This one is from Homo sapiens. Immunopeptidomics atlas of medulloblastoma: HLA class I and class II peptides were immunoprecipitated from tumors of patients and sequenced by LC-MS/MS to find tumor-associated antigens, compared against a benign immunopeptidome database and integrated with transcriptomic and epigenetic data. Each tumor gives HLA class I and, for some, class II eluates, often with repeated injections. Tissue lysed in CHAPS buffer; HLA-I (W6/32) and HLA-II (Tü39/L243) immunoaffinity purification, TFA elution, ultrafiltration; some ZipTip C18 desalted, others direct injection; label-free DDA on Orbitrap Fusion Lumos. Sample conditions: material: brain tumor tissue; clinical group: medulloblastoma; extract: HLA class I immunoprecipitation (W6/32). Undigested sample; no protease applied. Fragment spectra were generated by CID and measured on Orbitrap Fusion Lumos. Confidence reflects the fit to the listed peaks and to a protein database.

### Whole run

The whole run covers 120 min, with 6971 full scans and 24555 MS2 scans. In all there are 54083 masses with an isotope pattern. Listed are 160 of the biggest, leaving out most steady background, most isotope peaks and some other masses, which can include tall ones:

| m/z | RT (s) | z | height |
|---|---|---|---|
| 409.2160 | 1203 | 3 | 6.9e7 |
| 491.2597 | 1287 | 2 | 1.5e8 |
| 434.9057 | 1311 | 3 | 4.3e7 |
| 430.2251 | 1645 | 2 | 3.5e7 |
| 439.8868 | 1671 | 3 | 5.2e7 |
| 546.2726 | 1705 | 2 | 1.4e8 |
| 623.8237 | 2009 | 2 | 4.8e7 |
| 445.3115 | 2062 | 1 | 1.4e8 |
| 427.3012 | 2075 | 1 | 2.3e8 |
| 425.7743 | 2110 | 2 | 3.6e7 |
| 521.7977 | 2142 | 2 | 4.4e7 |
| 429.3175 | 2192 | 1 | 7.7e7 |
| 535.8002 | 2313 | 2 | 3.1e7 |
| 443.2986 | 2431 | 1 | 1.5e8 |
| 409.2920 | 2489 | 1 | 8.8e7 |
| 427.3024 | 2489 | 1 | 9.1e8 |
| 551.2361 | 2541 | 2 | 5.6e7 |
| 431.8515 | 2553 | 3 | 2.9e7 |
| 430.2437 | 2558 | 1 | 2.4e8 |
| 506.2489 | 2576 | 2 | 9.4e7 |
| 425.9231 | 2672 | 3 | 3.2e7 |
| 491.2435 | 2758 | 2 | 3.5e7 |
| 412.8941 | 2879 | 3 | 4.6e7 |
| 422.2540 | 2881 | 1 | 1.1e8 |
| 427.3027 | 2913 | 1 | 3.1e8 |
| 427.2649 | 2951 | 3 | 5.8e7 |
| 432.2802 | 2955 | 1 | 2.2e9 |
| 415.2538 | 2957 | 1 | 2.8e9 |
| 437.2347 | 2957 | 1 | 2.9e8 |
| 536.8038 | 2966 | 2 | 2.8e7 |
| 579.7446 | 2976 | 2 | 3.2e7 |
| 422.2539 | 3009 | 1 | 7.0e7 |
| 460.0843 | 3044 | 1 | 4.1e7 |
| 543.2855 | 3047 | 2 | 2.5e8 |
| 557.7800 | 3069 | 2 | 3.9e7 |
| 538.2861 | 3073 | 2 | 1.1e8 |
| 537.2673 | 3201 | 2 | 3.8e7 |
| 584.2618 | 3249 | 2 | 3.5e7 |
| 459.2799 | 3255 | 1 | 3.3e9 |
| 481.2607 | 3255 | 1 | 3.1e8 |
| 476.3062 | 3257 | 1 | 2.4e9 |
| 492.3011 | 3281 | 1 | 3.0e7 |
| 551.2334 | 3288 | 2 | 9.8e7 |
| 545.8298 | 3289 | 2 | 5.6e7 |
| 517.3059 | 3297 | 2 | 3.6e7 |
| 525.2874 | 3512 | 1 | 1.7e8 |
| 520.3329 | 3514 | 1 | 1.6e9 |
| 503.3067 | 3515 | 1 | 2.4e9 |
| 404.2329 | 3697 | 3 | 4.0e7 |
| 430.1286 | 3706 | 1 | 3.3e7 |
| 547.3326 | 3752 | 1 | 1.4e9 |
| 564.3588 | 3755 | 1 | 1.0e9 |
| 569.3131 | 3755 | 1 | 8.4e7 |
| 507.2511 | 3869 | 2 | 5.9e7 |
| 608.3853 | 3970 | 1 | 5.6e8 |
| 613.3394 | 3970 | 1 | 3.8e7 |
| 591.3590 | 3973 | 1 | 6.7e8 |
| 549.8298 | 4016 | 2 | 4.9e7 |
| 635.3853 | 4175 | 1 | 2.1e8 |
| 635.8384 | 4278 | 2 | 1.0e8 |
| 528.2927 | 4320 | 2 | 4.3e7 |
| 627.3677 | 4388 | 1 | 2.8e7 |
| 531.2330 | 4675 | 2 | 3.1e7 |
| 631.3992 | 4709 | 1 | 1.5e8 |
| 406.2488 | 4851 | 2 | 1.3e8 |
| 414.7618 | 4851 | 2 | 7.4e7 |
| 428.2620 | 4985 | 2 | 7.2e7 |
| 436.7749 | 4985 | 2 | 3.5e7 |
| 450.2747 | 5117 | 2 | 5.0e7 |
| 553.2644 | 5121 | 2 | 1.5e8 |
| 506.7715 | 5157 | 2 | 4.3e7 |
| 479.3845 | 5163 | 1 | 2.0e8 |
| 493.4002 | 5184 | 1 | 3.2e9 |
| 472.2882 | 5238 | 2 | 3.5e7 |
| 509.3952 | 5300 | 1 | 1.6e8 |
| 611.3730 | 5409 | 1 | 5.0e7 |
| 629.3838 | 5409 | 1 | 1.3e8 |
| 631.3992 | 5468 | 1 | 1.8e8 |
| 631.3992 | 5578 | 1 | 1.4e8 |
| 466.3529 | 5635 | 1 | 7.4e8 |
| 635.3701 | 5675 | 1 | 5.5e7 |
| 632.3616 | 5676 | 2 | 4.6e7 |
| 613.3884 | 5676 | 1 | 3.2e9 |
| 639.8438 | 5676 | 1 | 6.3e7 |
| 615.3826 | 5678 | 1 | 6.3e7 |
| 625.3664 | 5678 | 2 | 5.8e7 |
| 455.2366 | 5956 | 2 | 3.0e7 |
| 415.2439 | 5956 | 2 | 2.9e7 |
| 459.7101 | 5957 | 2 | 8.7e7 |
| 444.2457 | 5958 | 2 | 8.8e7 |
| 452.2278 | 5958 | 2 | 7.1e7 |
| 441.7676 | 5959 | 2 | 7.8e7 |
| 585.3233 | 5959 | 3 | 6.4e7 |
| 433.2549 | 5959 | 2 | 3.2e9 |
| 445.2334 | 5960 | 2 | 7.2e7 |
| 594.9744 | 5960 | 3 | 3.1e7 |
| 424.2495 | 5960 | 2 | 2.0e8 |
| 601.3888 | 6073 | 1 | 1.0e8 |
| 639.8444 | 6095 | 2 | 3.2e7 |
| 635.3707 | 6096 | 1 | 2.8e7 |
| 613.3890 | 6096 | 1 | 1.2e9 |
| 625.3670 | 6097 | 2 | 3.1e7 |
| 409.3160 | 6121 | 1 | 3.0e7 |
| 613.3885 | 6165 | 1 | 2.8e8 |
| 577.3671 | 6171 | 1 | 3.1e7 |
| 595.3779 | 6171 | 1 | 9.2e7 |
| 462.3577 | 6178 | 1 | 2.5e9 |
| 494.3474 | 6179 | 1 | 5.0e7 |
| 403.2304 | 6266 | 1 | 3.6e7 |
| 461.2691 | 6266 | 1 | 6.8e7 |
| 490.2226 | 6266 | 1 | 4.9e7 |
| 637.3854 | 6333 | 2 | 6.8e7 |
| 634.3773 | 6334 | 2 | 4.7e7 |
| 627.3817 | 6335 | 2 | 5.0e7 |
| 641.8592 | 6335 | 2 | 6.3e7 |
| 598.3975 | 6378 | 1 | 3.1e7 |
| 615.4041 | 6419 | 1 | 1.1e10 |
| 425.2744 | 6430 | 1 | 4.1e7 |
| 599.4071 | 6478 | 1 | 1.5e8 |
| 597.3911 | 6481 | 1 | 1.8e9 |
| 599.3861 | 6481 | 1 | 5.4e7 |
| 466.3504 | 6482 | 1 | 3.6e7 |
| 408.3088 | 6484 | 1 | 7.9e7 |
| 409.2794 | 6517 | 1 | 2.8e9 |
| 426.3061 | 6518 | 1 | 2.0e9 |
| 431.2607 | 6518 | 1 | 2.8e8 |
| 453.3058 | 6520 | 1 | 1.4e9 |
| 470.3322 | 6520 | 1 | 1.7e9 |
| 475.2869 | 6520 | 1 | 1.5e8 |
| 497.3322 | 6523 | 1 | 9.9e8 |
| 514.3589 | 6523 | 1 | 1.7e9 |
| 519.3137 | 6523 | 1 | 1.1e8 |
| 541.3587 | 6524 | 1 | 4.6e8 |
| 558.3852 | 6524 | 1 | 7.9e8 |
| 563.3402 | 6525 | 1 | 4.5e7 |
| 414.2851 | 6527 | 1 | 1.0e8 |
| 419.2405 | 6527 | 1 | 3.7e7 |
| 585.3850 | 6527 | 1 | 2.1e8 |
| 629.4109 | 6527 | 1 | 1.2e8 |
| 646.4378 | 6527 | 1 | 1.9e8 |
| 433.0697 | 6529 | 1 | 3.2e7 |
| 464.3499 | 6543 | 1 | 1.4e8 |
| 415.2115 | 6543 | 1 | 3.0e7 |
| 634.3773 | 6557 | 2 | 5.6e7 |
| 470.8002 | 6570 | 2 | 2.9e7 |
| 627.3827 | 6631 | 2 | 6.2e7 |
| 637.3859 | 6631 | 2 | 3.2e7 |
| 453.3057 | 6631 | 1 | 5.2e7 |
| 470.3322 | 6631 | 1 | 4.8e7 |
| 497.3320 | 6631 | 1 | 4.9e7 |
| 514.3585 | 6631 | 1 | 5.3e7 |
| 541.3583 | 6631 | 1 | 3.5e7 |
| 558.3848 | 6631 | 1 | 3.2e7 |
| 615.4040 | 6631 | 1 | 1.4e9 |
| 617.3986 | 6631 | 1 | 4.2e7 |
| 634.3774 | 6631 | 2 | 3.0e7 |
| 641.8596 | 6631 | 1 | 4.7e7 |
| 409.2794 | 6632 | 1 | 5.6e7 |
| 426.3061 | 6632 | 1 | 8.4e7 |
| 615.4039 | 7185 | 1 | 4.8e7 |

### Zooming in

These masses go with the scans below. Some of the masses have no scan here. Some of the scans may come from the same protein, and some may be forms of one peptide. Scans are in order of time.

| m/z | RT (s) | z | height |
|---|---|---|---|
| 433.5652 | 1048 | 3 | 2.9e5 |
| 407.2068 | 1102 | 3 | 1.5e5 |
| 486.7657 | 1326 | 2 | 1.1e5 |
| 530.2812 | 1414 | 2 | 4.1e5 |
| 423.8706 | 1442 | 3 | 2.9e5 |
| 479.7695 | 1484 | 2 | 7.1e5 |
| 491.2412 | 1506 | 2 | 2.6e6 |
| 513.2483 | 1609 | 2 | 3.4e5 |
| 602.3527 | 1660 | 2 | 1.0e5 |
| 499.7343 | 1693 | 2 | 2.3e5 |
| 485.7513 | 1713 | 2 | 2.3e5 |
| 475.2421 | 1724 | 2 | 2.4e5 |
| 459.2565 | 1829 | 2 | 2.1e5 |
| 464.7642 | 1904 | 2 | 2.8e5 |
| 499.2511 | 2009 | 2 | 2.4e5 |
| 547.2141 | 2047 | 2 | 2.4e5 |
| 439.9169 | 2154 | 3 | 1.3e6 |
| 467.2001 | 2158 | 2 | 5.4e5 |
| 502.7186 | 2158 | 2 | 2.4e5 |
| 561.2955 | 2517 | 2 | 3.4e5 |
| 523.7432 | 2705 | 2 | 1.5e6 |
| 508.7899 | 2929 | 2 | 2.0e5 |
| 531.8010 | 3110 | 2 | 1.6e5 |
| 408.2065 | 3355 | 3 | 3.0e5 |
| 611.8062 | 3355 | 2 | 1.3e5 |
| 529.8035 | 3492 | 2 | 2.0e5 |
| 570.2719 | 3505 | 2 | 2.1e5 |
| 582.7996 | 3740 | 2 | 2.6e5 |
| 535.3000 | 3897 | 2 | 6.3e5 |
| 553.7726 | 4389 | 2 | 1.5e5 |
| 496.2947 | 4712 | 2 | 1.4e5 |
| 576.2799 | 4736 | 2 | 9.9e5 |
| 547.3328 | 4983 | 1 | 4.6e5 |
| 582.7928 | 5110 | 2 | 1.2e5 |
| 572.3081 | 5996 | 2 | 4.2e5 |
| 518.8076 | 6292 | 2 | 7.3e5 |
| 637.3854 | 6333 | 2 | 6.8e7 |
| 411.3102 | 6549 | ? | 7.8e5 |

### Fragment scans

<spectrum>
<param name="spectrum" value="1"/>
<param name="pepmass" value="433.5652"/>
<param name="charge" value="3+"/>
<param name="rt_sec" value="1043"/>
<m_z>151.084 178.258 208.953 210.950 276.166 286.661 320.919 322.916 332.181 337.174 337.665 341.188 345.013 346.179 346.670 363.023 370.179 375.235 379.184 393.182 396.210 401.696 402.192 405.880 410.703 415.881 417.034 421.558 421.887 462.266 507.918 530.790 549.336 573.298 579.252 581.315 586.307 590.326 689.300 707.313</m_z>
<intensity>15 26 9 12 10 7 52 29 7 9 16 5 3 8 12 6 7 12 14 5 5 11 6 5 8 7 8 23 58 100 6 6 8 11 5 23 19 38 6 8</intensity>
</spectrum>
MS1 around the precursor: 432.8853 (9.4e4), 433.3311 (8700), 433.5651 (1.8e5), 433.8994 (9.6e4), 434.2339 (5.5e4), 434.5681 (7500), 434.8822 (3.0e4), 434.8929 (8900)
Fragment matches: y2 +TR 276.166; y3 +V 375.235; y4 +S 462.266; y5 +Q 590.326; y9++ 530.790; y10++ +T 581.315; y5-NH3 573.298; y5-H2O++ 286.661; b5-NH3 579.252; b6-H2O++ 346.179; b6-NH3++ 346.670; b7-NH3++ 410.703
Peptide candidates:
* HTKDNLQSVTR (99%)
Source protein: Regulator of G-protein signaling 3 (RGS3, P49796)

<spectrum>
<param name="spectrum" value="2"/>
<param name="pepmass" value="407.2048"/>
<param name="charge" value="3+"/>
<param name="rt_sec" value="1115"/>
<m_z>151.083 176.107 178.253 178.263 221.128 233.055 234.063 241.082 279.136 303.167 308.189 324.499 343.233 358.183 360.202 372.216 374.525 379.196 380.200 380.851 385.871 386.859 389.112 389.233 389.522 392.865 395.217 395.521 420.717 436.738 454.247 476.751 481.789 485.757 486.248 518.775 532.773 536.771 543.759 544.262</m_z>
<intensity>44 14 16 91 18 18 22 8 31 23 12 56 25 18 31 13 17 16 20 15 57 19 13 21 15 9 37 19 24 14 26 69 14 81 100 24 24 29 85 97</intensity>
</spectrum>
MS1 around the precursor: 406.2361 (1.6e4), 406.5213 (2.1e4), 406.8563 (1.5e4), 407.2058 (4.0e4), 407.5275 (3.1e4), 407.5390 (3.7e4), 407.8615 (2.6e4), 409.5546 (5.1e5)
Fragment matches: y5++ 360.202; y7++ +HD 486.248; y7+++ 324.499; y8++ +T 536.771; y7-CH4SO++ 454.247; a2 221.128; a3 358.183; prec-CH4SO+++ 385.871
Peptide candidates:
* FTHDQIM[+15.9949]RR (90%)
Source protein: Akirin-2 (AKIRIN2, Q53H80) (or a close relative)

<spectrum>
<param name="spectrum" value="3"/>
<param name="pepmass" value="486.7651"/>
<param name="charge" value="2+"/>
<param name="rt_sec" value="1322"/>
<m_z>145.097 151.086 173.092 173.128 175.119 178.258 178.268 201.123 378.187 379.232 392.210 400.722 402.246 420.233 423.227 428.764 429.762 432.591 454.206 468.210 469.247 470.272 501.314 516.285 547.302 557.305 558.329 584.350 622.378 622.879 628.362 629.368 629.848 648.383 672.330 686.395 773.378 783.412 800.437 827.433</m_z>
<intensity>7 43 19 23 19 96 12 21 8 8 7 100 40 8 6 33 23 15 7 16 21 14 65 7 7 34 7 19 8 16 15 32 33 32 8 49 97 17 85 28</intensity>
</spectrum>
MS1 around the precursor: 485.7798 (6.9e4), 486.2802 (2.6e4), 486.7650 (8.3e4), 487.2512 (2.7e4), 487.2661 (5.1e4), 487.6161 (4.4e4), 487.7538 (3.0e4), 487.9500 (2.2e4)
Fragment matches: y1 +R 175.119; y3 +NL 402.246; y4 +V 501.314; y5 +Q 629.368; y6 +G 686.395; y7 +N 800.437; y7++ 400.722; b2 +TA 173.092; y7-NH3 783.412; y7-NH3++ 392.210; b5-H2O 454.206; a2 145.097
Peptide candidates:
* TANGQVNLR (99%)
Source protein: Zinc finger protein 148 (ZNF148, Q9UQR1)

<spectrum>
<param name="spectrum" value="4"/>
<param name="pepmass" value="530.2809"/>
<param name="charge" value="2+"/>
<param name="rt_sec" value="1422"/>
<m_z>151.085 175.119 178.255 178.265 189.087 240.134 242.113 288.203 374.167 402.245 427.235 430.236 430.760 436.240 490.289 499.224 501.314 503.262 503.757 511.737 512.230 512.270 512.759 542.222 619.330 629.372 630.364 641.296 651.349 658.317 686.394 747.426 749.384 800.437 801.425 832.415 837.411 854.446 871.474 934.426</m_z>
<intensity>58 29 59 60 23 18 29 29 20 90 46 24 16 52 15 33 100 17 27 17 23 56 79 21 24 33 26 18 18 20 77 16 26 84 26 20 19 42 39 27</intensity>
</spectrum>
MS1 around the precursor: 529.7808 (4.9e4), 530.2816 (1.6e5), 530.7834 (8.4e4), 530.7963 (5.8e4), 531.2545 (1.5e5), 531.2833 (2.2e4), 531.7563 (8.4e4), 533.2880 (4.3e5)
Relative to scan 3, this peptide measures about 87.03 Da heavier. The peaks in common include that scan's y1, y3, y4, y5, y6 and y7.
Fragment matches: y1 +R 175.119; y2 +L 288.203; y3 +N 402.245; y4 +V 501.314; y5 +Q 629.372; y6 +G 686.394; y7 +N 800.437; y8 +A 871.474; y8++ 436.240; b2 +ST 189.087; b4 +AN 374.167; b7 +GQV 658.317; y8-NH3 854.446; b3-H2O 242.113; b6-NH3 542.222
Peptide candidates:
* STANGQVNLR (99%)
Source protein: Zinc finger protein 148 (ZNF148, Q9UQR1)

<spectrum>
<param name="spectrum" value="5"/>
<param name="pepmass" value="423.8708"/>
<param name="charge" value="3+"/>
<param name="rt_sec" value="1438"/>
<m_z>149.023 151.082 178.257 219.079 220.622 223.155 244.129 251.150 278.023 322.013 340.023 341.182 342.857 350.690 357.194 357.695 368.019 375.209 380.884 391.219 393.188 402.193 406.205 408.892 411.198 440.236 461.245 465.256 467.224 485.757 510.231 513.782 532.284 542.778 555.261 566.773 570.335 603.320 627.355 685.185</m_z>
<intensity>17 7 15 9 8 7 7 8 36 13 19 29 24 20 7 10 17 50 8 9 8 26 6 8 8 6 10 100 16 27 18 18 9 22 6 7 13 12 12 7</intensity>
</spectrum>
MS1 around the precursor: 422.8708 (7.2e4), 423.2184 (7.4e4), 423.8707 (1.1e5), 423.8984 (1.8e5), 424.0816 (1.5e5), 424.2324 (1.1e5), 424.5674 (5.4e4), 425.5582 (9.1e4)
Fragment matches: y3 +HQR 440.236; y3++ 220.622; y4 +D 555.261; y6++ +FT 402.193; y8++ +TD 510.231; y9++ +I 566.773; b2 +HI 251.150; b4 +TD 467.224; y6-H2O++ 393.188; a2 223.155
Peptide candidates:
* HITDFTDHQR (99%)
Source protein: Zinc finger protein 90 homolog (ZFP90, Q8TF47)

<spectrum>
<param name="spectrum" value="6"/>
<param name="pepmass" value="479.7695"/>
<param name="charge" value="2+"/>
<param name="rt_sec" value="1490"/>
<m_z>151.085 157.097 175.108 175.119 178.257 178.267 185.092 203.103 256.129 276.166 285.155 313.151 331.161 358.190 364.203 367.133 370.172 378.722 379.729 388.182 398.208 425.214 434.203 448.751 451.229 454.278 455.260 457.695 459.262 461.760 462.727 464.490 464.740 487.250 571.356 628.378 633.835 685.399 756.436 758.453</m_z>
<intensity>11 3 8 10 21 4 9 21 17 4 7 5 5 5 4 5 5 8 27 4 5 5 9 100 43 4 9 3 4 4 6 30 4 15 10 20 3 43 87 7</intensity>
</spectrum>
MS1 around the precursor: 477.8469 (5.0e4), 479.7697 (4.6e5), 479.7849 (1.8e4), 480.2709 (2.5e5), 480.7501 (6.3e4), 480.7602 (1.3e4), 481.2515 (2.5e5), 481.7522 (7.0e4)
Fragment matches: y1 +R 175.119; y2 +T 276.166; y5 +VPV 571.356; y6 +G 628.378; y7 +G 685.399; y8 +A 756.436; y8++ 378.722; b2 +TT 203.103; b4 +AG 331.161; b5 +G 388.182; b6 +V 487.250; y4-H2O 454.278; y4-NH3 455.260; b2-H2O 185.092; b3-H2O 256.129; b4-H2O 313.151; b5-H2O 370.172; a2 175.108; int(GV) 157.097; int(AGGV) 285.155
Peptide candidates:
* TTAGGVPVTR (99%)
Source protein: Collagen alpha-1(VII) chain (COL7A1, Q02388)

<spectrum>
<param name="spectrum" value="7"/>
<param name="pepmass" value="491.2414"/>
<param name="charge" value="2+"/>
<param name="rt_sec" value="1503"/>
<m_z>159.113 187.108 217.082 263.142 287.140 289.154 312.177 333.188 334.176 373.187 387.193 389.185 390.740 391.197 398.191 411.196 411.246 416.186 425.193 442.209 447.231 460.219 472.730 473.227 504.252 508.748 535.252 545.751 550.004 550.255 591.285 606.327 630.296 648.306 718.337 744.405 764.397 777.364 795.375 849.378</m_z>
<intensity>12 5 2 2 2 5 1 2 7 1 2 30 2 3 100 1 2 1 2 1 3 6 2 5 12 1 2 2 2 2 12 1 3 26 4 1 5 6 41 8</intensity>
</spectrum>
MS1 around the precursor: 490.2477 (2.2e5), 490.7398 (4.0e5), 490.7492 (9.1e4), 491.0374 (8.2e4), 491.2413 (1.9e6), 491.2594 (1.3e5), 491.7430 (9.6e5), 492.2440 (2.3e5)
Fragment matches: y3 +TGR 333.188; y4 +N 447.231; y5 +G 504.252; y6 +S 591.285; y7 +G 648.306; y8 +F 795.375; y8++ 398.191; b2 +SV 187.108; b3 +F 334.176; b4 +G 391.197; b6 +SG 535.252; y6-H2O++ 287.140; y7-H2O 630.296; y8-H2O 777.364; y8-H2O++ 389.185; b4-H2O 373.187; b5-H2O 460.219; a2 159.113
Peptide candidates:
* SVFGSGNTGR (99%)
Source protein: Nuclear pore complex protein Nup214 (NUP214, P35658)
Likely interfering peptide: SESAQSKML (2+, m/z 490.74): b2 217.082; y2 263.142; y5 606.327; b7 718.337; y7 764.397; b8 849.378

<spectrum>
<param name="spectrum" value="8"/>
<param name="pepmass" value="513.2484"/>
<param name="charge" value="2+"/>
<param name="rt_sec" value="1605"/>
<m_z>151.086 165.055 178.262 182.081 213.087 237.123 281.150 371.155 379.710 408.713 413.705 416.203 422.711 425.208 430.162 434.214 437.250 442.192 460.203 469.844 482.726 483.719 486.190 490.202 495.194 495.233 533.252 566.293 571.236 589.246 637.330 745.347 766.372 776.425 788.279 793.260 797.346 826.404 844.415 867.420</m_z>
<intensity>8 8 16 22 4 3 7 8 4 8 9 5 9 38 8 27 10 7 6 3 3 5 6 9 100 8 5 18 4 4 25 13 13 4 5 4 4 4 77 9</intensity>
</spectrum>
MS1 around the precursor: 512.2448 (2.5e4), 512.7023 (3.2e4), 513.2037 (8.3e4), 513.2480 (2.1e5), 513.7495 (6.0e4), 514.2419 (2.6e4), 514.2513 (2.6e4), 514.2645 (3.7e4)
Fragment matches: y1 +Y 182.081; y2 +V 281.150; y3 +R 437.250; y4 +E 566.293; y5 +A 637.330; y6 +E 766.372; y7 +T 867.420; y7++ 434.214; b5 460.203; b6 +E 589.246; b7 +R 745.347; b8 +V 844.415; b8++ 422.711; y7-H2O++ 425.208; b4-H2O 371.155; b5-H2O 442.192; b6-H2O 571.236; b8-H2O 826.404; b8-H2O++ 413.705
Peptide candidates:
* SATEAERVY (99%)
Source protein: Proline-serine-threonine phosphatase-interacting protein 1 (PSTPIP1, O43586)

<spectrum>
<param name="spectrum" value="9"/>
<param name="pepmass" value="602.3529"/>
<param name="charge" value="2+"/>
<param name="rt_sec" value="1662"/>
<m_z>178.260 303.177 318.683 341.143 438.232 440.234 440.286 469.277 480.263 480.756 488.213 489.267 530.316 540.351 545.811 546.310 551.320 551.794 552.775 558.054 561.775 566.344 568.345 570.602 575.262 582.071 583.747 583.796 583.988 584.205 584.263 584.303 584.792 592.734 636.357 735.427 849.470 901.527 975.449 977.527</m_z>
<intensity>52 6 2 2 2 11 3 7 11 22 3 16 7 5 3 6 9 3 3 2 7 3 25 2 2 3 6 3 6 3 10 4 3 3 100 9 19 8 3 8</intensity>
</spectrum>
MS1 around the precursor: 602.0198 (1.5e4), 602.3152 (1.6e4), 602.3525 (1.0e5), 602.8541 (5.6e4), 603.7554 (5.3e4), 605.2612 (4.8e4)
Fragment matches: y2 +QR 303.177; y3 +H 440.234; y5 +PV 636.357; y5++ 318.683; y6 +V 735.427; y7 +N 849.470; y8 +Q 977.527; y8++ 489.267; y9++ +I 545.811; b4 469.277; b5 +V 568.345; b8 +PVH 901.527; y8-NH3++ 480.756; b5-NH3 551.320; a5 540.351
Peptide candidates:
* IIQNVPVHQR (99%)
Source protein: Protein furry homolog-like (FRYL, O94915)

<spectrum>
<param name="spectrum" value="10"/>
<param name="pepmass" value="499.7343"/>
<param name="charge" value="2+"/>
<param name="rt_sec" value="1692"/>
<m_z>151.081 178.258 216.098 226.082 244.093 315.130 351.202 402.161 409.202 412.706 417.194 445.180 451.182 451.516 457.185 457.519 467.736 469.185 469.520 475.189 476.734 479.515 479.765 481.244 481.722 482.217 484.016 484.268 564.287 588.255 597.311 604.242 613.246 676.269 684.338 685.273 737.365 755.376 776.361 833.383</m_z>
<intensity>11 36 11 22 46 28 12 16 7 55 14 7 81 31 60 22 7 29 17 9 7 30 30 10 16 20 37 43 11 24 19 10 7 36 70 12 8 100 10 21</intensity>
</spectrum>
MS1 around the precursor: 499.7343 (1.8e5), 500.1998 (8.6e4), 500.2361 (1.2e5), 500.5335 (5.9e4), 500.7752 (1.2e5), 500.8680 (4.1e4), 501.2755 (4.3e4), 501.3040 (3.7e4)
Fragment matches: y3 +KGF 351.202; y5 +VM[+15.9949] 597.311; y6 +S 684.338; y7 +A 755.376; b2 +NE 244.093; b3 +A 315.130; b4 +S 402.161; b7 +VM[+15.9949]K 776.361; b8 +G 833.383; b8++ 417.194; y7-H2O 737.365; b2-H2O 226.082; a2 216.098; prec-CH4SO++ 467.736
Peptide candidates:
* NEASVM[+15.9949]KGF (99%)
Source protein: Insulin receptor (INSR, P06213)

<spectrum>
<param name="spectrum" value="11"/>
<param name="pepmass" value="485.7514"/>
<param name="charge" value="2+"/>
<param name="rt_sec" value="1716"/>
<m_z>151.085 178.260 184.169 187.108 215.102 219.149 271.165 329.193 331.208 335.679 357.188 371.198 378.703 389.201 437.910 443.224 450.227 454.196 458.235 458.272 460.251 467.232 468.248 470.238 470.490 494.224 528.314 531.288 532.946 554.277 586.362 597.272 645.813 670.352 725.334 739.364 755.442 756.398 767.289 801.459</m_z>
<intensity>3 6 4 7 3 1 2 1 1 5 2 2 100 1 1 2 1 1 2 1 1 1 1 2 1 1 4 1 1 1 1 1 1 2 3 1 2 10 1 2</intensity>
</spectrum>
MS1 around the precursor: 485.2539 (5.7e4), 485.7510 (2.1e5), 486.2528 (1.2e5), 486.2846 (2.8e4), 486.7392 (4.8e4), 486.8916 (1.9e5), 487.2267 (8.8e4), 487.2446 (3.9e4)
Fragment matches: y3 +VGR 331.208; y4 +E 460.251; y5 +A 531.288; y7 +PQ 756.398; y7++ 378.703; b2 +DV 215.102; b7 739.364; y4-NH3 443.224; b5-NH3 494.224; a2 187.108
Peptide candidates:
* DVPQAEVGR (99%)
Source protein: EP300-interacting inhibitor of differentiation 2 (EID2, Q8N6I1)

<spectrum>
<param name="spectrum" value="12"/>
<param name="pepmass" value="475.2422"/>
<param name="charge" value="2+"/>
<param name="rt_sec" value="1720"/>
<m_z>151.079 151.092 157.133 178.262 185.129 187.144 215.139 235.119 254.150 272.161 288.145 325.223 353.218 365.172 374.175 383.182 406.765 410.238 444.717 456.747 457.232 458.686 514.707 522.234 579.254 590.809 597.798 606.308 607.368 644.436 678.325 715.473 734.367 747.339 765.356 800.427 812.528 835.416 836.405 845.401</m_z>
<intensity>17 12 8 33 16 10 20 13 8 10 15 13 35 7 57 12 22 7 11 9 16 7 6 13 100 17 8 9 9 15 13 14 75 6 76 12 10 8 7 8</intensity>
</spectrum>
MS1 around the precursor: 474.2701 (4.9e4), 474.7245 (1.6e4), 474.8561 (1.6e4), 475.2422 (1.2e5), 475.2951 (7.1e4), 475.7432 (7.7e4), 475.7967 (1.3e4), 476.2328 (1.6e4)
Fragment matches: y4 522.234; y5 +G 579.254; y6 +V 678.325; y7 +S 765.356; y7++ 383.182; b2 +IA 185.129; b3 +S 272.161; b8 800.427; y7-H2O 747.339; y7-H2O++ 374.175; b3-H2O 254.150; b4-H2O 353.218; b5-H2O 410.238; a2 157.133
Peptide candidates:
* IASVGSREM (99%)
Source protein: AP-2 complex subunit alpha-2 (AP2A2, O94973)

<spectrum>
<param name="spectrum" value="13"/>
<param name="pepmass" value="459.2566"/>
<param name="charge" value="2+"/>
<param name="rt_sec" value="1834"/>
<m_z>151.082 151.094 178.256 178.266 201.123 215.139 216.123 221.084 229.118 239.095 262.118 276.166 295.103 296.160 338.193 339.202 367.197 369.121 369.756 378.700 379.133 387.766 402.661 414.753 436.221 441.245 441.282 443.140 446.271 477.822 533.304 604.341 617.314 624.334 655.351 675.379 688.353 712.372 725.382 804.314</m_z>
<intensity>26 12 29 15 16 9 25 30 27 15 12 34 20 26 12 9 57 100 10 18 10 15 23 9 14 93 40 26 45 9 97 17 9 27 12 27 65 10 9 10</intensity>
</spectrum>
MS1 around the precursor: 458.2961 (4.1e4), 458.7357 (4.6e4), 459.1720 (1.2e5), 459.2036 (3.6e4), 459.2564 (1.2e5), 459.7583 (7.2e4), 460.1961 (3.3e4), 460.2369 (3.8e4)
Fragment matches: y2 +TR 276.166; y4 +GL 446.271; y5 +S 533.304; y6 +A 604.341; y7 +A 675.379; y7++ 338.193; b3-H2O 296.160; b4-H2O 367.197; b7-H2O 624.334; b8-H2O 725.382; a2 215.139
Peptide candidates:
* EIAASGLTR (99%)
Source protein: Protein rogdi homolog (ROGDI, Q9GZN7)
Likely interfering peptide: VEAARGAGW (2+, m/z 458.74): b2 229.118; y2 262.118; y6 617.314; b7 655.351; y7 688.353; b8 712.372

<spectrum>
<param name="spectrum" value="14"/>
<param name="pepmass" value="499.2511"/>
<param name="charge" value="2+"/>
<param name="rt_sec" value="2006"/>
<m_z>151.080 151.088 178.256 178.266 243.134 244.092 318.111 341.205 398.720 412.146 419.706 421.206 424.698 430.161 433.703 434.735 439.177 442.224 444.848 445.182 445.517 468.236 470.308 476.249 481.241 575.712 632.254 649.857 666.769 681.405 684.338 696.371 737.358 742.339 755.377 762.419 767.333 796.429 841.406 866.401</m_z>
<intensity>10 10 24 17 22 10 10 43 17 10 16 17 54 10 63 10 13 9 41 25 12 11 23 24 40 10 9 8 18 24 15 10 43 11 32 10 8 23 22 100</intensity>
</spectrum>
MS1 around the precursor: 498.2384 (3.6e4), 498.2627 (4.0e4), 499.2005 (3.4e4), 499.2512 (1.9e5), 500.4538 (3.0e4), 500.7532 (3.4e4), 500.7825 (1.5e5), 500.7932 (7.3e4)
Fragment matches: y6 742.339; y7 +V 841.406; y7++ 421.206; b7 737.358; b8 +E 866.401; b8++ 433.703; y2-H2O 243.134; b8-H2O++ 424.698
Peptide candidates:
* GVVDHQTEL (99%)
Source protein: E1A-binding protein p400 (EP400, Q96L91)

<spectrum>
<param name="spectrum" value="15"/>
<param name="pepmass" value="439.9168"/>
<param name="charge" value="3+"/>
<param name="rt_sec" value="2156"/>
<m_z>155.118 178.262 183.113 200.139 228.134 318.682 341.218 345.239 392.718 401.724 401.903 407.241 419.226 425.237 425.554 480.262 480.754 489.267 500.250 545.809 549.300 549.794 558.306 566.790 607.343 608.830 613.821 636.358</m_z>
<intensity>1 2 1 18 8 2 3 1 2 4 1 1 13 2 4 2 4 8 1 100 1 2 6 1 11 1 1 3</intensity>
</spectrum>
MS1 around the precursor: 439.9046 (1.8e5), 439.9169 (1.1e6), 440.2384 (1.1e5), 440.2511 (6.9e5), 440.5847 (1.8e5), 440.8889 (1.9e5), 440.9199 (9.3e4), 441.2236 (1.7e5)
Relative to scan 9, this peptide measures about 114.04 Da heavier. Recurring here: that scan's y5, y5++, y8++ and y9++.
Fragment matches: y5 636.358; y5++ 318.682; y7++ +NV 425.237; y8++ +Q 489.267; y9++ +I 545.809; y10+++ +I 401.903; b2 +NI 228.134; b3 +I 341.218; y8-NH3++ 480.754; a2 200.139
Peptide candidates:
* NIIQNVPVHQR (90%)
Source protein: Protein furry homolog-like (FRYL, O94915)

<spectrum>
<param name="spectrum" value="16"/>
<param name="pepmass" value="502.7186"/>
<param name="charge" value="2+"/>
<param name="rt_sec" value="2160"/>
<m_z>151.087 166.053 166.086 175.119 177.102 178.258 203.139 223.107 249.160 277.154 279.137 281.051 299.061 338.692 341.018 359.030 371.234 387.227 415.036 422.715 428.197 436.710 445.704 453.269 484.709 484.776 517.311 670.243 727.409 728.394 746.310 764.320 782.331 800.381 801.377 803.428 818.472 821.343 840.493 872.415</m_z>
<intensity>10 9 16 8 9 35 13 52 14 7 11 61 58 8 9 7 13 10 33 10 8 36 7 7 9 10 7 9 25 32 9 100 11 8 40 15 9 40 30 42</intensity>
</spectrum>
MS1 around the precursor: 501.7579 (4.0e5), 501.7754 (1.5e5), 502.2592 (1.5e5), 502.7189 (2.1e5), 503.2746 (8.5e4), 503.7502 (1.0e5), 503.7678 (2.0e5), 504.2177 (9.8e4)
Fragment matches: y1 +F 166.086; y2 +G 223.107; b7 782.331; b7-H2O 764.320; b8-H2O 821.343
Peptide candidates:
* EEADHTVGF (65%)
* AGFGSSSTSGF (10%)
* something else (25%)
The fragments do not clearly separate these candidates.
Source protein: Nucleoporin NUP188 (NUP188, Q5SRE5), if the peptide is right

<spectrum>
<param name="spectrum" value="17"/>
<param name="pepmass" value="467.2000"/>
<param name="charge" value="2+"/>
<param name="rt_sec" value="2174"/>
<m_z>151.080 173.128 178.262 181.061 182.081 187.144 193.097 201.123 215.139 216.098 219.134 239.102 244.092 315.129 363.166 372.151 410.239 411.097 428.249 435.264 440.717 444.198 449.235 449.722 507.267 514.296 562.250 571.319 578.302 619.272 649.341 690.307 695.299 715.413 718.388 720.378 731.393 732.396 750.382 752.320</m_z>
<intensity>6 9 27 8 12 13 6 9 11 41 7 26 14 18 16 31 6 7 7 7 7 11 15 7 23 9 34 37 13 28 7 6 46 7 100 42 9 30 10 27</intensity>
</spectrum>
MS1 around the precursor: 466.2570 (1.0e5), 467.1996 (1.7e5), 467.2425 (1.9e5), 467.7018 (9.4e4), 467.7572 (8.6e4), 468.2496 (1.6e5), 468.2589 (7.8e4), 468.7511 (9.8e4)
Fragment matches: y1 +Y 182.081; y2 +G 239.102; y5 +PPE 562.250; y6 +G 619.272; y7 +A 690.307; b2 +NE 244.092; b3 +A 315.129; b4 +G 372.151; b7 +PPE 695.299; b8 +G 752.320; a2 216.098
Peptide candidates:
* NEAGPPEGY (99%)
Source protein: Acidic leucine-rich nuclear phosphoprotein 32 family member E (ANP32E, Q9BTT0)

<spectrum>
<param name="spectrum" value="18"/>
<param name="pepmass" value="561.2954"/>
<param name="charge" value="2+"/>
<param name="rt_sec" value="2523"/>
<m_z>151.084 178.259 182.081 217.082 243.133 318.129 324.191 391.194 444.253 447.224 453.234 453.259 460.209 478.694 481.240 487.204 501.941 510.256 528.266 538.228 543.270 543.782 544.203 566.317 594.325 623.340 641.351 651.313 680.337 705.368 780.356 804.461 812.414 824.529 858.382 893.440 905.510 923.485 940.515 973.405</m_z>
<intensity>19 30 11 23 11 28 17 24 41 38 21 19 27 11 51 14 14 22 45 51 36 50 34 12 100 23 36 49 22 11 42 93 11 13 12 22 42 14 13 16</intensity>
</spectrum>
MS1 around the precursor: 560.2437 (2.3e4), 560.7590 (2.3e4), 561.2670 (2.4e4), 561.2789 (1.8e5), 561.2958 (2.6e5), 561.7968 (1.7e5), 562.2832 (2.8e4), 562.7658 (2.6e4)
Fragment matches: y1 +Y 182.081; y4 +GNK 481.240; y5 +I 594.325; y7 +PI 804.461; y8 +T 905.510; y8++ 453.259; b2 +SE 217.082; b3 +T 318.129; b5 +PI 528.266; b6 +I 641.351; b8 +GN 812.414; b9 +K 940.515; y8-H2O++ 444.253; b5-H2O 510.256; b6-H2O 623.340; b9-NH3 923.485
Peptide candidates:
* SETPIIGNKY (99%)
Source protein: Protein furry homolog-like (FRYL, O94915)

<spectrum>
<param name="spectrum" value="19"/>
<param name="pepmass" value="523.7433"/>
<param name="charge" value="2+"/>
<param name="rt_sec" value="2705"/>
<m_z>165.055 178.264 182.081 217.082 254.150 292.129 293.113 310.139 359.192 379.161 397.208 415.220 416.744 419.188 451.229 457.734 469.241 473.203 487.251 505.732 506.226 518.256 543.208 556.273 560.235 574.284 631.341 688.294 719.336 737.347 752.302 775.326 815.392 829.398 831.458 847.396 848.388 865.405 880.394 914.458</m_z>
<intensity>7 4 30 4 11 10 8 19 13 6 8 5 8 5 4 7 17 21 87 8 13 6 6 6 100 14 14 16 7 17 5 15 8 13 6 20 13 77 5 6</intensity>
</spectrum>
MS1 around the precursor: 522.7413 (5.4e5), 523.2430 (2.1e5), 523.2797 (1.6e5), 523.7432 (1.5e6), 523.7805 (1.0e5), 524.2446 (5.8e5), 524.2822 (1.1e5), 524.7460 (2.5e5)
Fragment matches: y1 +Y 182.081; y2 +Q 310.139; y3 +Y 473.203; y4 +S 560.235; y5 +Q 688.294; y6 +S 775.326; b4 359.192; b5 +Q 487.251; b6 +S 574.284; b7 +Y 737.347; b8 +Q 865.405; y2-H2O 292.129; y2-NH3 293.113; y4-NH3 543.208; b3-H2O 254.150; b5-H2O 469.241; b6-H2O 556.273; b7-H2O 719.336; b8-H2O 847.396; int(QSY) 379.161
Peptide candidates:
* GTLSQSYQY (99%)
Source protein: Protocadherin beta-15 (PCDHB15, Q9Y5E8) (or a close relative)

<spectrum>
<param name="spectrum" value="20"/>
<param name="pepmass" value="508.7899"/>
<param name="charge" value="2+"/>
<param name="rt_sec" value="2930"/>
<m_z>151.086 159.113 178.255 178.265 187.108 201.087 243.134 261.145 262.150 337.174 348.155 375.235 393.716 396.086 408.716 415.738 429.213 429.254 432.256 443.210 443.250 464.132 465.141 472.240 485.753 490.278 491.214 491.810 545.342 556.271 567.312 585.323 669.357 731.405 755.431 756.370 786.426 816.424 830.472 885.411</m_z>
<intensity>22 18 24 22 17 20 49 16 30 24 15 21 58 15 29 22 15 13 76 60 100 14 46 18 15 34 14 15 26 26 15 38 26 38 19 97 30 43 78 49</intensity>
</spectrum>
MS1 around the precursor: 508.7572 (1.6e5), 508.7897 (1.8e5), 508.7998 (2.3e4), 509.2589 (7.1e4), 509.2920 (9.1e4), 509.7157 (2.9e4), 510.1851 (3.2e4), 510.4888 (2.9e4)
Fragment matches: y2 +SR 262.150; y3 +I 375.235; y4 +G 432.256; y5 +I 545.342; y7 +DA 731.405; y8 +V 830.472; y8++ 415.738; b2 +SV 187.108; b5 +VDA 472.240; b6 +I 585.323; b8 +GI 755.431; b6-H2O 567.312; a2 159.113
Peptide candidates:
* SVVDAIGISR (99%)
Source protein: LON peptidase N-terminal domain and RING finger protein 2 (LONRF2, Q1L5Z9)
Likely interfering peptide: AEFIETHGI (2+, m/z 508.76): b2 201.087; b3 348.155; y5 556.271; y6 669.357; y7 816.424; b8 885.411

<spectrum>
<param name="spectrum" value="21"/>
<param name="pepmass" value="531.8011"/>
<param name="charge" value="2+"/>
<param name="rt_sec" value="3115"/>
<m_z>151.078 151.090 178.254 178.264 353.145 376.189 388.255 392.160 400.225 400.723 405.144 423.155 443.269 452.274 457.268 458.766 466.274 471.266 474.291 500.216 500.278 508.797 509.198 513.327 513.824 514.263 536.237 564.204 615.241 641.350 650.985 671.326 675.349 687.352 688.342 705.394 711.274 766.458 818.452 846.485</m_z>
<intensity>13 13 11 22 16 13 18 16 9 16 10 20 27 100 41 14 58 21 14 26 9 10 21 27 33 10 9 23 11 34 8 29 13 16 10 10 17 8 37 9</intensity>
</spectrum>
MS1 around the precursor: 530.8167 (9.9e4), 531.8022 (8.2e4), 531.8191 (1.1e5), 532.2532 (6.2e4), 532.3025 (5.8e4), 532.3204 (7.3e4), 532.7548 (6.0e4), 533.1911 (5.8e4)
Fragment matches: y3 +KQL 388.255; b6 675.349; y8-NH3++ 466.274
Peptide candidates:
* NATQFIKQL (60%)
* something else (40%)
Source protein: Sec1 family domain-containing protein 1 (SCFD1, Q8WVM8), if the peptide is right
Likely interfering peptide: GNYNDFGNY (2+, m/z 532.21): y3 353.145; y4 500.216; b5 564.204; y5 615.241; b6 711.274

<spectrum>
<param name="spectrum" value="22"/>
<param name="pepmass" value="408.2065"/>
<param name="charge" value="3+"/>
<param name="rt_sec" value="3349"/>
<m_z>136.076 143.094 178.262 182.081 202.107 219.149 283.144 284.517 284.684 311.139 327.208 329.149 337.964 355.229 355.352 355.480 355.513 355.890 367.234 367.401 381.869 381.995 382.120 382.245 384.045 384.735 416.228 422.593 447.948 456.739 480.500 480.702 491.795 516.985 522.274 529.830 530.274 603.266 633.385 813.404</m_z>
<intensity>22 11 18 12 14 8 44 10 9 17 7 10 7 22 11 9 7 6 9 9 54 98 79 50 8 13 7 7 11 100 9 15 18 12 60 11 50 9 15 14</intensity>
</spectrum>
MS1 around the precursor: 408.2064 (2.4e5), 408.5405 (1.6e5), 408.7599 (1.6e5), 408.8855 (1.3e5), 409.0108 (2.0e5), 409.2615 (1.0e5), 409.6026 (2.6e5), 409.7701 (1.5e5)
Fragment matches: y1 +Y 182.081; y2 +F 329.149; y4 +HH 603.266; y6 +PL 813.404; y7++ +V 456.739; y8++ +F 530.274; b2 +YF 311.139; a2 283.144; immonium Y 136.076
Peptide candidates:
* YFVPLHHFY (99%)
Source protein: Beta-parvin (PARVB, Q9HBI1)

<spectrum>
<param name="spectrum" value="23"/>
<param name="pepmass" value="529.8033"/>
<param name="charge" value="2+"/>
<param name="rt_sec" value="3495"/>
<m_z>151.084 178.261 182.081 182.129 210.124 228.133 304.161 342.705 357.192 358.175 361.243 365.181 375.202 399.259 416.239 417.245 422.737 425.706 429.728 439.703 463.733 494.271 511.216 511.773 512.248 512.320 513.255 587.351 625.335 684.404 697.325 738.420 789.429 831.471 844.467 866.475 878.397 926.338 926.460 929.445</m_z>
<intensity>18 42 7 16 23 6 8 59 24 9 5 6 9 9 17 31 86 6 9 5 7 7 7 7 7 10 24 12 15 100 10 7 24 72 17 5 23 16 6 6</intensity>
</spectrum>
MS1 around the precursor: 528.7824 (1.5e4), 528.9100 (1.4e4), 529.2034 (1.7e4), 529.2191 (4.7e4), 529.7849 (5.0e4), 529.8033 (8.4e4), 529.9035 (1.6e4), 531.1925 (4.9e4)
Fragment matches: y2 +ER 304.161; y3 +L 417.245; y5 +GL 587.351; y6 +P 684.404; y6++ 342.705; y7 +F 831.471; y7++ 416.239; b2 +QV 228.133; b3 +F 375.202; y4-H2O 512.320; b2-H2O 210.124; b3-H2O 357.192; b3-NH3 358.175; b5-NH3 512.248; b6-NH3 625.335; b7-NH3 738.420; b8-H2O 866.475
Peptide candidates:
* QVFPGLLER (99%)
Source protein: Ataxin-10 (ATXN10, Q9UBB4)

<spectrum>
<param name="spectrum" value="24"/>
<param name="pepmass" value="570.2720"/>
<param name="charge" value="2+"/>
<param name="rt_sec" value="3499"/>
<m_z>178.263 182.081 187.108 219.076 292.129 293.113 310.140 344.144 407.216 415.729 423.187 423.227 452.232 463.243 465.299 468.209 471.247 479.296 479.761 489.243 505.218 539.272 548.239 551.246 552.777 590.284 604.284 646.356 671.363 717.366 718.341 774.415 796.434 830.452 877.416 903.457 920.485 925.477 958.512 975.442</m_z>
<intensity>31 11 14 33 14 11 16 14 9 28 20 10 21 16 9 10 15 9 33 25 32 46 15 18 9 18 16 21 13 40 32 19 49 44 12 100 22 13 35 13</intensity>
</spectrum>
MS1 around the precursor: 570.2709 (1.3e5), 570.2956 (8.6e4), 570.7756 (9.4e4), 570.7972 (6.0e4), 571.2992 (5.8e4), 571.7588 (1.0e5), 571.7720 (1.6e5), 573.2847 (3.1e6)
Fragment matches: no assignments
Peptide candidates: no peptide assigned

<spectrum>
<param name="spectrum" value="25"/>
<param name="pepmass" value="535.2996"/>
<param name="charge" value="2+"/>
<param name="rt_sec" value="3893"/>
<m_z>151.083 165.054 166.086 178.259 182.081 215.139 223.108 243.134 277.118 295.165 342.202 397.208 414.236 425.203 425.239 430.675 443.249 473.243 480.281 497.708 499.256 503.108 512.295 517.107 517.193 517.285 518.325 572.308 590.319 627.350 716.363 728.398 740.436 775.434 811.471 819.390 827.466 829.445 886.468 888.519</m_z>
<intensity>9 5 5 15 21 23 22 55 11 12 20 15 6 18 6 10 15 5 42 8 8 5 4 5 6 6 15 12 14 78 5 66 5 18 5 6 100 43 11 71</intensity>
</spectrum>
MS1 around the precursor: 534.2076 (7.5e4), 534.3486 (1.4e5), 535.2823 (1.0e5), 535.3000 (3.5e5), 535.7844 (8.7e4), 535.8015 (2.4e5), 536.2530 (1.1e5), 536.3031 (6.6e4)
Fragment matches: y1 +Y 182.081; y2 +L 295.165; y4 +GK 480.281; y5 +F 627.350; y6 +T 728.398; y7 +V 827.466; y7++ 414.236; b2 +LE 243.134; b3 +V 342.202; b4 +T 443.249; b5 +F 590.319; b7 +GK 775.434; b8 +L 888.519; b4-H2O 425.239; b5-H2O 572.308; a2 215.139
Peptide candidates:
* LEVTFGKLY (99%)
Source protein: Putative HERC2-like protein 3 (HERC2P3, Q9BVR0) (or a close relative)

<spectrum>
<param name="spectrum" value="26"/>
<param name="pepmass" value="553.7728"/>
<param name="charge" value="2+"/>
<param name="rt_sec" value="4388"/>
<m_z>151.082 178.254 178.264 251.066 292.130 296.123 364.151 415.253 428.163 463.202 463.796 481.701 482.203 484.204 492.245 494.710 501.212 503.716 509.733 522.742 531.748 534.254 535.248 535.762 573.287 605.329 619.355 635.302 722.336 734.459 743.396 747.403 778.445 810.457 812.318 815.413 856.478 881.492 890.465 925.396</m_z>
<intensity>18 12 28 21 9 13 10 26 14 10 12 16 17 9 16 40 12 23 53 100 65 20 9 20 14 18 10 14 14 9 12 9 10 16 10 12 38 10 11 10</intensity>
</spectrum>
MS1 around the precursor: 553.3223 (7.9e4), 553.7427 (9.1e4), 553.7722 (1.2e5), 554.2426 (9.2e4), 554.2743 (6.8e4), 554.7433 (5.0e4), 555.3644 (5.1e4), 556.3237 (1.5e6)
Fragment matches: y2 +SW 292.130; y4 +LE 534.254; y5 +T 635.302; y6 +S 722.336; b6 573.287; b8 +LE 815.413
Peptide candidates:
* AEALSTLESW (90%)
Source protein: Outer dense fiber protein 2 (ODF2, Q5BJF6)

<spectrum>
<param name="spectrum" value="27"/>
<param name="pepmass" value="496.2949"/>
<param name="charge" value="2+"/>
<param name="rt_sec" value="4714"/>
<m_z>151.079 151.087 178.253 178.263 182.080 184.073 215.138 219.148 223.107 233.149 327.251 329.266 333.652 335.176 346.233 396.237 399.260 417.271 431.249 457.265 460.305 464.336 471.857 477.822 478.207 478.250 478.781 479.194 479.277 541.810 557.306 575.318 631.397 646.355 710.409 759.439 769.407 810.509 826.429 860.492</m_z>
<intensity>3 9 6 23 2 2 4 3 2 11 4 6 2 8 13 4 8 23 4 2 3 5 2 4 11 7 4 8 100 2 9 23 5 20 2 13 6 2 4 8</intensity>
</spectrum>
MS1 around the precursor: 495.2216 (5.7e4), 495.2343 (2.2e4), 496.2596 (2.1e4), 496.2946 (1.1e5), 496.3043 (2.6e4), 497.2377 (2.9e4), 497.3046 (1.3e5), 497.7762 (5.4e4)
Fragment matches: y2 +TL 233.149; y3 +L 346.233; y4 +A 417.271; b5 575.318; b6 +A 646.355; b7 +L 759.439; b8 +T 860.492; y2-H2O 215.138; y4-H2O 399.260; b5-H2O 557.306; a2 219.148
Peptide candidates:
* FVQSIALTL (85%)
* SQVIFALTL (10%)
The fragments do not clearly separate these candidates.
Source protein: Putative HERC2-like protein 3 (HERC2P3, Q9BVR0)

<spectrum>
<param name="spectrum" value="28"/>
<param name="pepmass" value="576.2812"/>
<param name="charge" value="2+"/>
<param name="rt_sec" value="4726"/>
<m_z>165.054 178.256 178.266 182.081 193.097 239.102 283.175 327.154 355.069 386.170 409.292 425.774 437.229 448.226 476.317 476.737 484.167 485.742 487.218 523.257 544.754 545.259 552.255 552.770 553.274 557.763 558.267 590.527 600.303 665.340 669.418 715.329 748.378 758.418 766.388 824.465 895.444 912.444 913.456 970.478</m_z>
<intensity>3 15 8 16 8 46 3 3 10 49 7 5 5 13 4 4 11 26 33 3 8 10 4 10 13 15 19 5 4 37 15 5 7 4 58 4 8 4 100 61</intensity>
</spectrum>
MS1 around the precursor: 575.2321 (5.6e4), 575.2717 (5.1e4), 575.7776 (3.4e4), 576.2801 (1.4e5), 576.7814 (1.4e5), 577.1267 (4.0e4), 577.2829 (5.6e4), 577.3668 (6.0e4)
Fragment matches: y1 +Y 182.081; y2 +G 239.102; y3 +F 386.170; y4 +T 487.218; y5 +L 600.303; y6 +D 715.329; b3 +HWI 437.229; b4 +D 552.255; b5 +L 665.340; b6 +T 766.388; b7 +F 913.456; b8 +G 970.478; b8++ 485.742; b6-H2O 748.378; b7-H2O 895.444; b7-H2O++ 448.226; b8-H2O++ 476.737
Peptide candidates:
* HWIDLTFGY (99%)
Source protein: WD repeat-containing protein 81 (WDR81, Q562E7)

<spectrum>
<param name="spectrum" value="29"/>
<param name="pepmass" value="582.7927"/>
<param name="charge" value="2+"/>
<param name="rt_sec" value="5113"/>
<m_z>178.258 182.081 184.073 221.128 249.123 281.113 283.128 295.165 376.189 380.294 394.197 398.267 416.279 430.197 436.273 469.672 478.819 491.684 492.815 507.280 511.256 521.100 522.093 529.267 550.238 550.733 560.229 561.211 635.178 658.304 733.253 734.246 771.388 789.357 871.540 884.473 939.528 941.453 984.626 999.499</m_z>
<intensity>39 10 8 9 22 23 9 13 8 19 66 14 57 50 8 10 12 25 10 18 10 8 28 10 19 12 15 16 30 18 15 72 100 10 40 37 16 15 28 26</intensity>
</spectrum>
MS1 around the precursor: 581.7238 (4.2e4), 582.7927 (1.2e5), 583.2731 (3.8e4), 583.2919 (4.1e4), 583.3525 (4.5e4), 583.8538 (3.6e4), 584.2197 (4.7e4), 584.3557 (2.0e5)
Fragment matches: y2 +DF 281.113; y3 +L 394.197; y4 +I 507.280; b6 658.304; b7 +I 771.388; b8 +L 884.473; b9 +D 999.499; y3-H2O 376.189
Peptide candidates:
* EEISQAILDF (50%)
* ELSQEALLDF (40%)
The fragments do not clearly separate these candidates.
Source protein: Pirin (PIR, O00625), if the peptide is right

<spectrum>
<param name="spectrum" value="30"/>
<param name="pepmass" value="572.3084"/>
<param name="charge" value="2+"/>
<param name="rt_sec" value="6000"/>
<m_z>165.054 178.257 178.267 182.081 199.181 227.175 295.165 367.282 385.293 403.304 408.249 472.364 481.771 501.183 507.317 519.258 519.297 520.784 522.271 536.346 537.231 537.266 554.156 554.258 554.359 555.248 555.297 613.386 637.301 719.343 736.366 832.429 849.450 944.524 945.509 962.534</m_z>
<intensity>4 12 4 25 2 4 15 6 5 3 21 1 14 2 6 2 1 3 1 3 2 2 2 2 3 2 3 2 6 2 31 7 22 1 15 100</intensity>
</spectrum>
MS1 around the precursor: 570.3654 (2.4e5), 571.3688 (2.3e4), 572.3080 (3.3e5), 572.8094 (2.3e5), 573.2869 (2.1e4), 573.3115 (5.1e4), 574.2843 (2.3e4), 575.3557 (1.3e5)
Fragment matches: y1 +Y 182.081; y2 +L 295.165; y3 +L 408.249; y4 +V 507.317; b4 522.271; b5 +D 637.301; b6 +V 736.366; b7 +L 849.450; b8 +L 962.534; b6-NH3 719.343; b7-NH3 832.429; b8-H2O 944.524; b8-NH3 945.509; int(LL-CO) 199.181; int(LL) 227.175
Peptide candidates:
* FLFNDVLLY (99%)
Source protein: FERM, ARHGEF and pleckstrin domain-containing protein 1 (FARP1, Q9Y4F1)

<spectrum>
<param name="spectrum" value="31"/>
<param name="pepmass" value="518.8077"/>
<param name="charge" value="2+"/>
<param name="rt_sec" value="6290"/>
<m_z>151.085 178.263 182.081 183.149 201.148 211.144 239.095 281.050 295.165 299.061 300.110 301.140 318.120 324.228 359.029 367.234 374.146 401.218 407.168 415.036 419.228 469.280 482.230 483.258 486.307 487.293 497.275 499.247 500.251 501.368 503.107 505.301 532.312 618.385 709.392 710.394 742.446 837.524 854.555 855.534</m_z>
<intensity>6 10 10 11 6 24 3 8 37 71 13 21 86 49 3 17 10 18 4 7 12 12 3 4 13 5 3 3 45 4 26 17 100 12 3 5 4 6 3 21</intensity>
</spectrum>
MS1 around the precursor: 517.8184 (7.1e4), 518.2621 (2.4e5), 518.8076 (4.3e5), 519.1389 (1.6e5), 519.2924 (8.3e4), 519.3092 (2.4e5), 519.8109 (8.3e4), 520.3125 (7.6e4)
Fragment matches: y1 +Y 182.081; y2 +L 295.165; y4 +PL 505.301; y5 +I 618.385; b4 419.228; b5 +I 532.312; b7 +PL 742.446; b8 +L 855.534; y4-H2O 487.293; b4-H2O 401.218; b8-H2O 837.524; int(IPL) 324.228
Peptide candidates:
* GLFTIPLLY (99%)
Source protein: Reticulon-2 (RTN2, O75298)

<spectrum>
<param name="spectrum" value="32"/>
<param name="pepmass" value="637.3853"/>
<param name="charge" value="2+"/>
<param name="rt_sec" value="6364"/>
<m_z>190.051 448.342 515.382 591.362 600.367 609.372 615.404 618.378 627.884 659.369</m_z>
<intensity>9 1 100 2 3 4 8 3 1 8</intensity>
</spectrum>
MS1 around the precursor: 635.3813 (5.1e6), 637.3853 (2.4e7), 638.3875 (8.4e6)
Fragment matches: no assignments
Peptide candidates: unknown

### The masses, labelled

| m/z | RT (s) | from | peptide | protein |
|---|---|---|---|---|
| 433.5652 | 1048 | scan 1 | HTKDNLQSVTR | RGS3 |
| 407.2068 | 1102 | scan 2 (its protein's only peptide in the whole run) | FTHDQIM[+15.9949]RR | AKIRIN2 (or a close relative) (rests on one peptide) |
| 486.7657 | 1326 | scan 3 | TANGQVNLR | ZNF148 |
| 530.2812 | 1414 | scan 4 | STANGQVNLR | ZNF148 |
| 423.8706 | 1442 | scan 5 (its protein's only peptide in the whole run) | HITDFTDHQR | ZFP90 (rests on one peptide) |
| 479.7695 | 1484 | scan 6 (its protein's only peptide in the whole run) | TTAGGVPVTR | COL7A1 (rests on one peptide) |
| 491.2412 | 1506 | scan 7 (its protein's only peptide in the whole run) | SVFGSGNTGR | NUP214 (rests on one peptide) |
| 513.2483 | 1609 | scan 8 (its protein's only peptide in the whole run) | SATEAERVY | PSTPIP1 (rests on one peptide) |
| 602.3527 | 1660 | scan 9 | IIQNVPVHQR | FRYL |
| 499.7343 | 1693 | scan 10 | NEASVM[+15.9949]KGF | INSR |
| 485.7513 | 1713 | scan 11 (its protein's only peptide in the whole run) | DVPQAEVGR | EID2 (rests on one peptide) |
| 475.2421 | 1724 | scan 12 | IASVGSREM | AP2A2 |
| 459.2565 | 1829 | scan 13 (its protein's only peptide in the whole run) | EIAASGLTR | ROGDI (rests on one peptide) |
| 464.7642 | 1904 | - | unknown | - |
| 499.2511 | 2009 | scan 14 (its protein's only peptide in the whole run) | GVVDHQTEL | EP400 (rests on one peptide) |
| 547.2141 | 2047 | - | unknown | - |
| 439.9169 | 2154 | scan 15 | NIIQNVPVHQR | FRYL |
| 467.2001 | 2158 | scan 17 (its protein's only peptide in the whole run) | NEAGPPEGY | ANP32E (rests on one peptide) |
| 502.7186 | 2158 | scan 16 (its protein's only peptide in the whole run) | EEADHTVGF (uncertain) | NUP188, if the peptide is right (rests on one peptide) |
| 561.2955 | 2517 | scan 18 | SETPIIGNKY | FRYL |
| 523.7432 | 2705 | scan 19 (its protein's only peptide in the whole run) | GTLSQSYQY | PCDHB15 (or a close relative) (rests on one peptide) |
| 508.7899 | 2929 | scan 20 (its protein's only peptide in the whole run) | SVVDAIGISR | LONRF2 (rests on one peptide) |
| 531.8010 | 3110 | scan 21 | NATQFIKQL (uncertain) | SCFD1, if the peptide is right |
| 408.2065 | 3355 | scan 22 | YFVPLHHFY | PARVB |
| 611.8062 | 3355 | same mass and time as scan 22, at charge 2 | YFVPLHHFY | PARVB |
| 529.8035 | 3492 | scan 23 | QVFPGLLER | ATXN10 |
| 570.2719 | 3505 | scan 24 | unknown | - |
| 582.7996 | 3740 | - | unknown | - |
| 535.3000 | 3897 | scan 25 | LEVTFGKLY | HERC2P3 (or a close relative) |
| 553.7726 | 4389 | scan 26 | AEALSTLESW | ODF2 |
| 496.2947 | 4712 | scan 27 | FVQSIALTL | HERC2P3 |
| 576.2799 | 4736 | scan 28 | HWIDLTFGY | WDR81 |
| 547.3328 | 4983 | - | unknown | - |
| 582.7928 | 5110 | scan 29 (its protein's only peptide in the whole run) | EEISQAILDF (uncertain) | PIR, if the peptide is right (rests on one peptide) |
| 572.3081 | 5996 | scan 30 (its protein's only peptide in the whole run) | FLFNDVLLY | FARP1 (rests on one peptide) |
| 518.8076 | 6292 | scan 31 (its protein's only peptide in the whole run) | GLFTIPLLY | RTN2 (rests on one peptide) |
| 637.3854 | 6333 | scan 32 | unknown | - |
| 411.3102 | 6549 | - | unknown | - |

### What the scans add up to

- Scans 3 and 4: 2 peptides of Zinc finger protein 148 (ZNF148, Q9UQR1). These scans cover residues 749-758 of its 794 residues.
- Scans 9, 15 and 18: 3 peptides of Protein furry homolog-like (FRYL, O94915). These scans cover residues 1050-1060 and 2300-2309 of its 3013 residues.
- Scans 25 and 27: 2 peptides of Putative HERC2-like protein 3 (HERC2P3, Q9BVR0). These scans cover residues 456-464 and 742-750 of its 1158 residues. 1 of the peptides could also come from a close relative.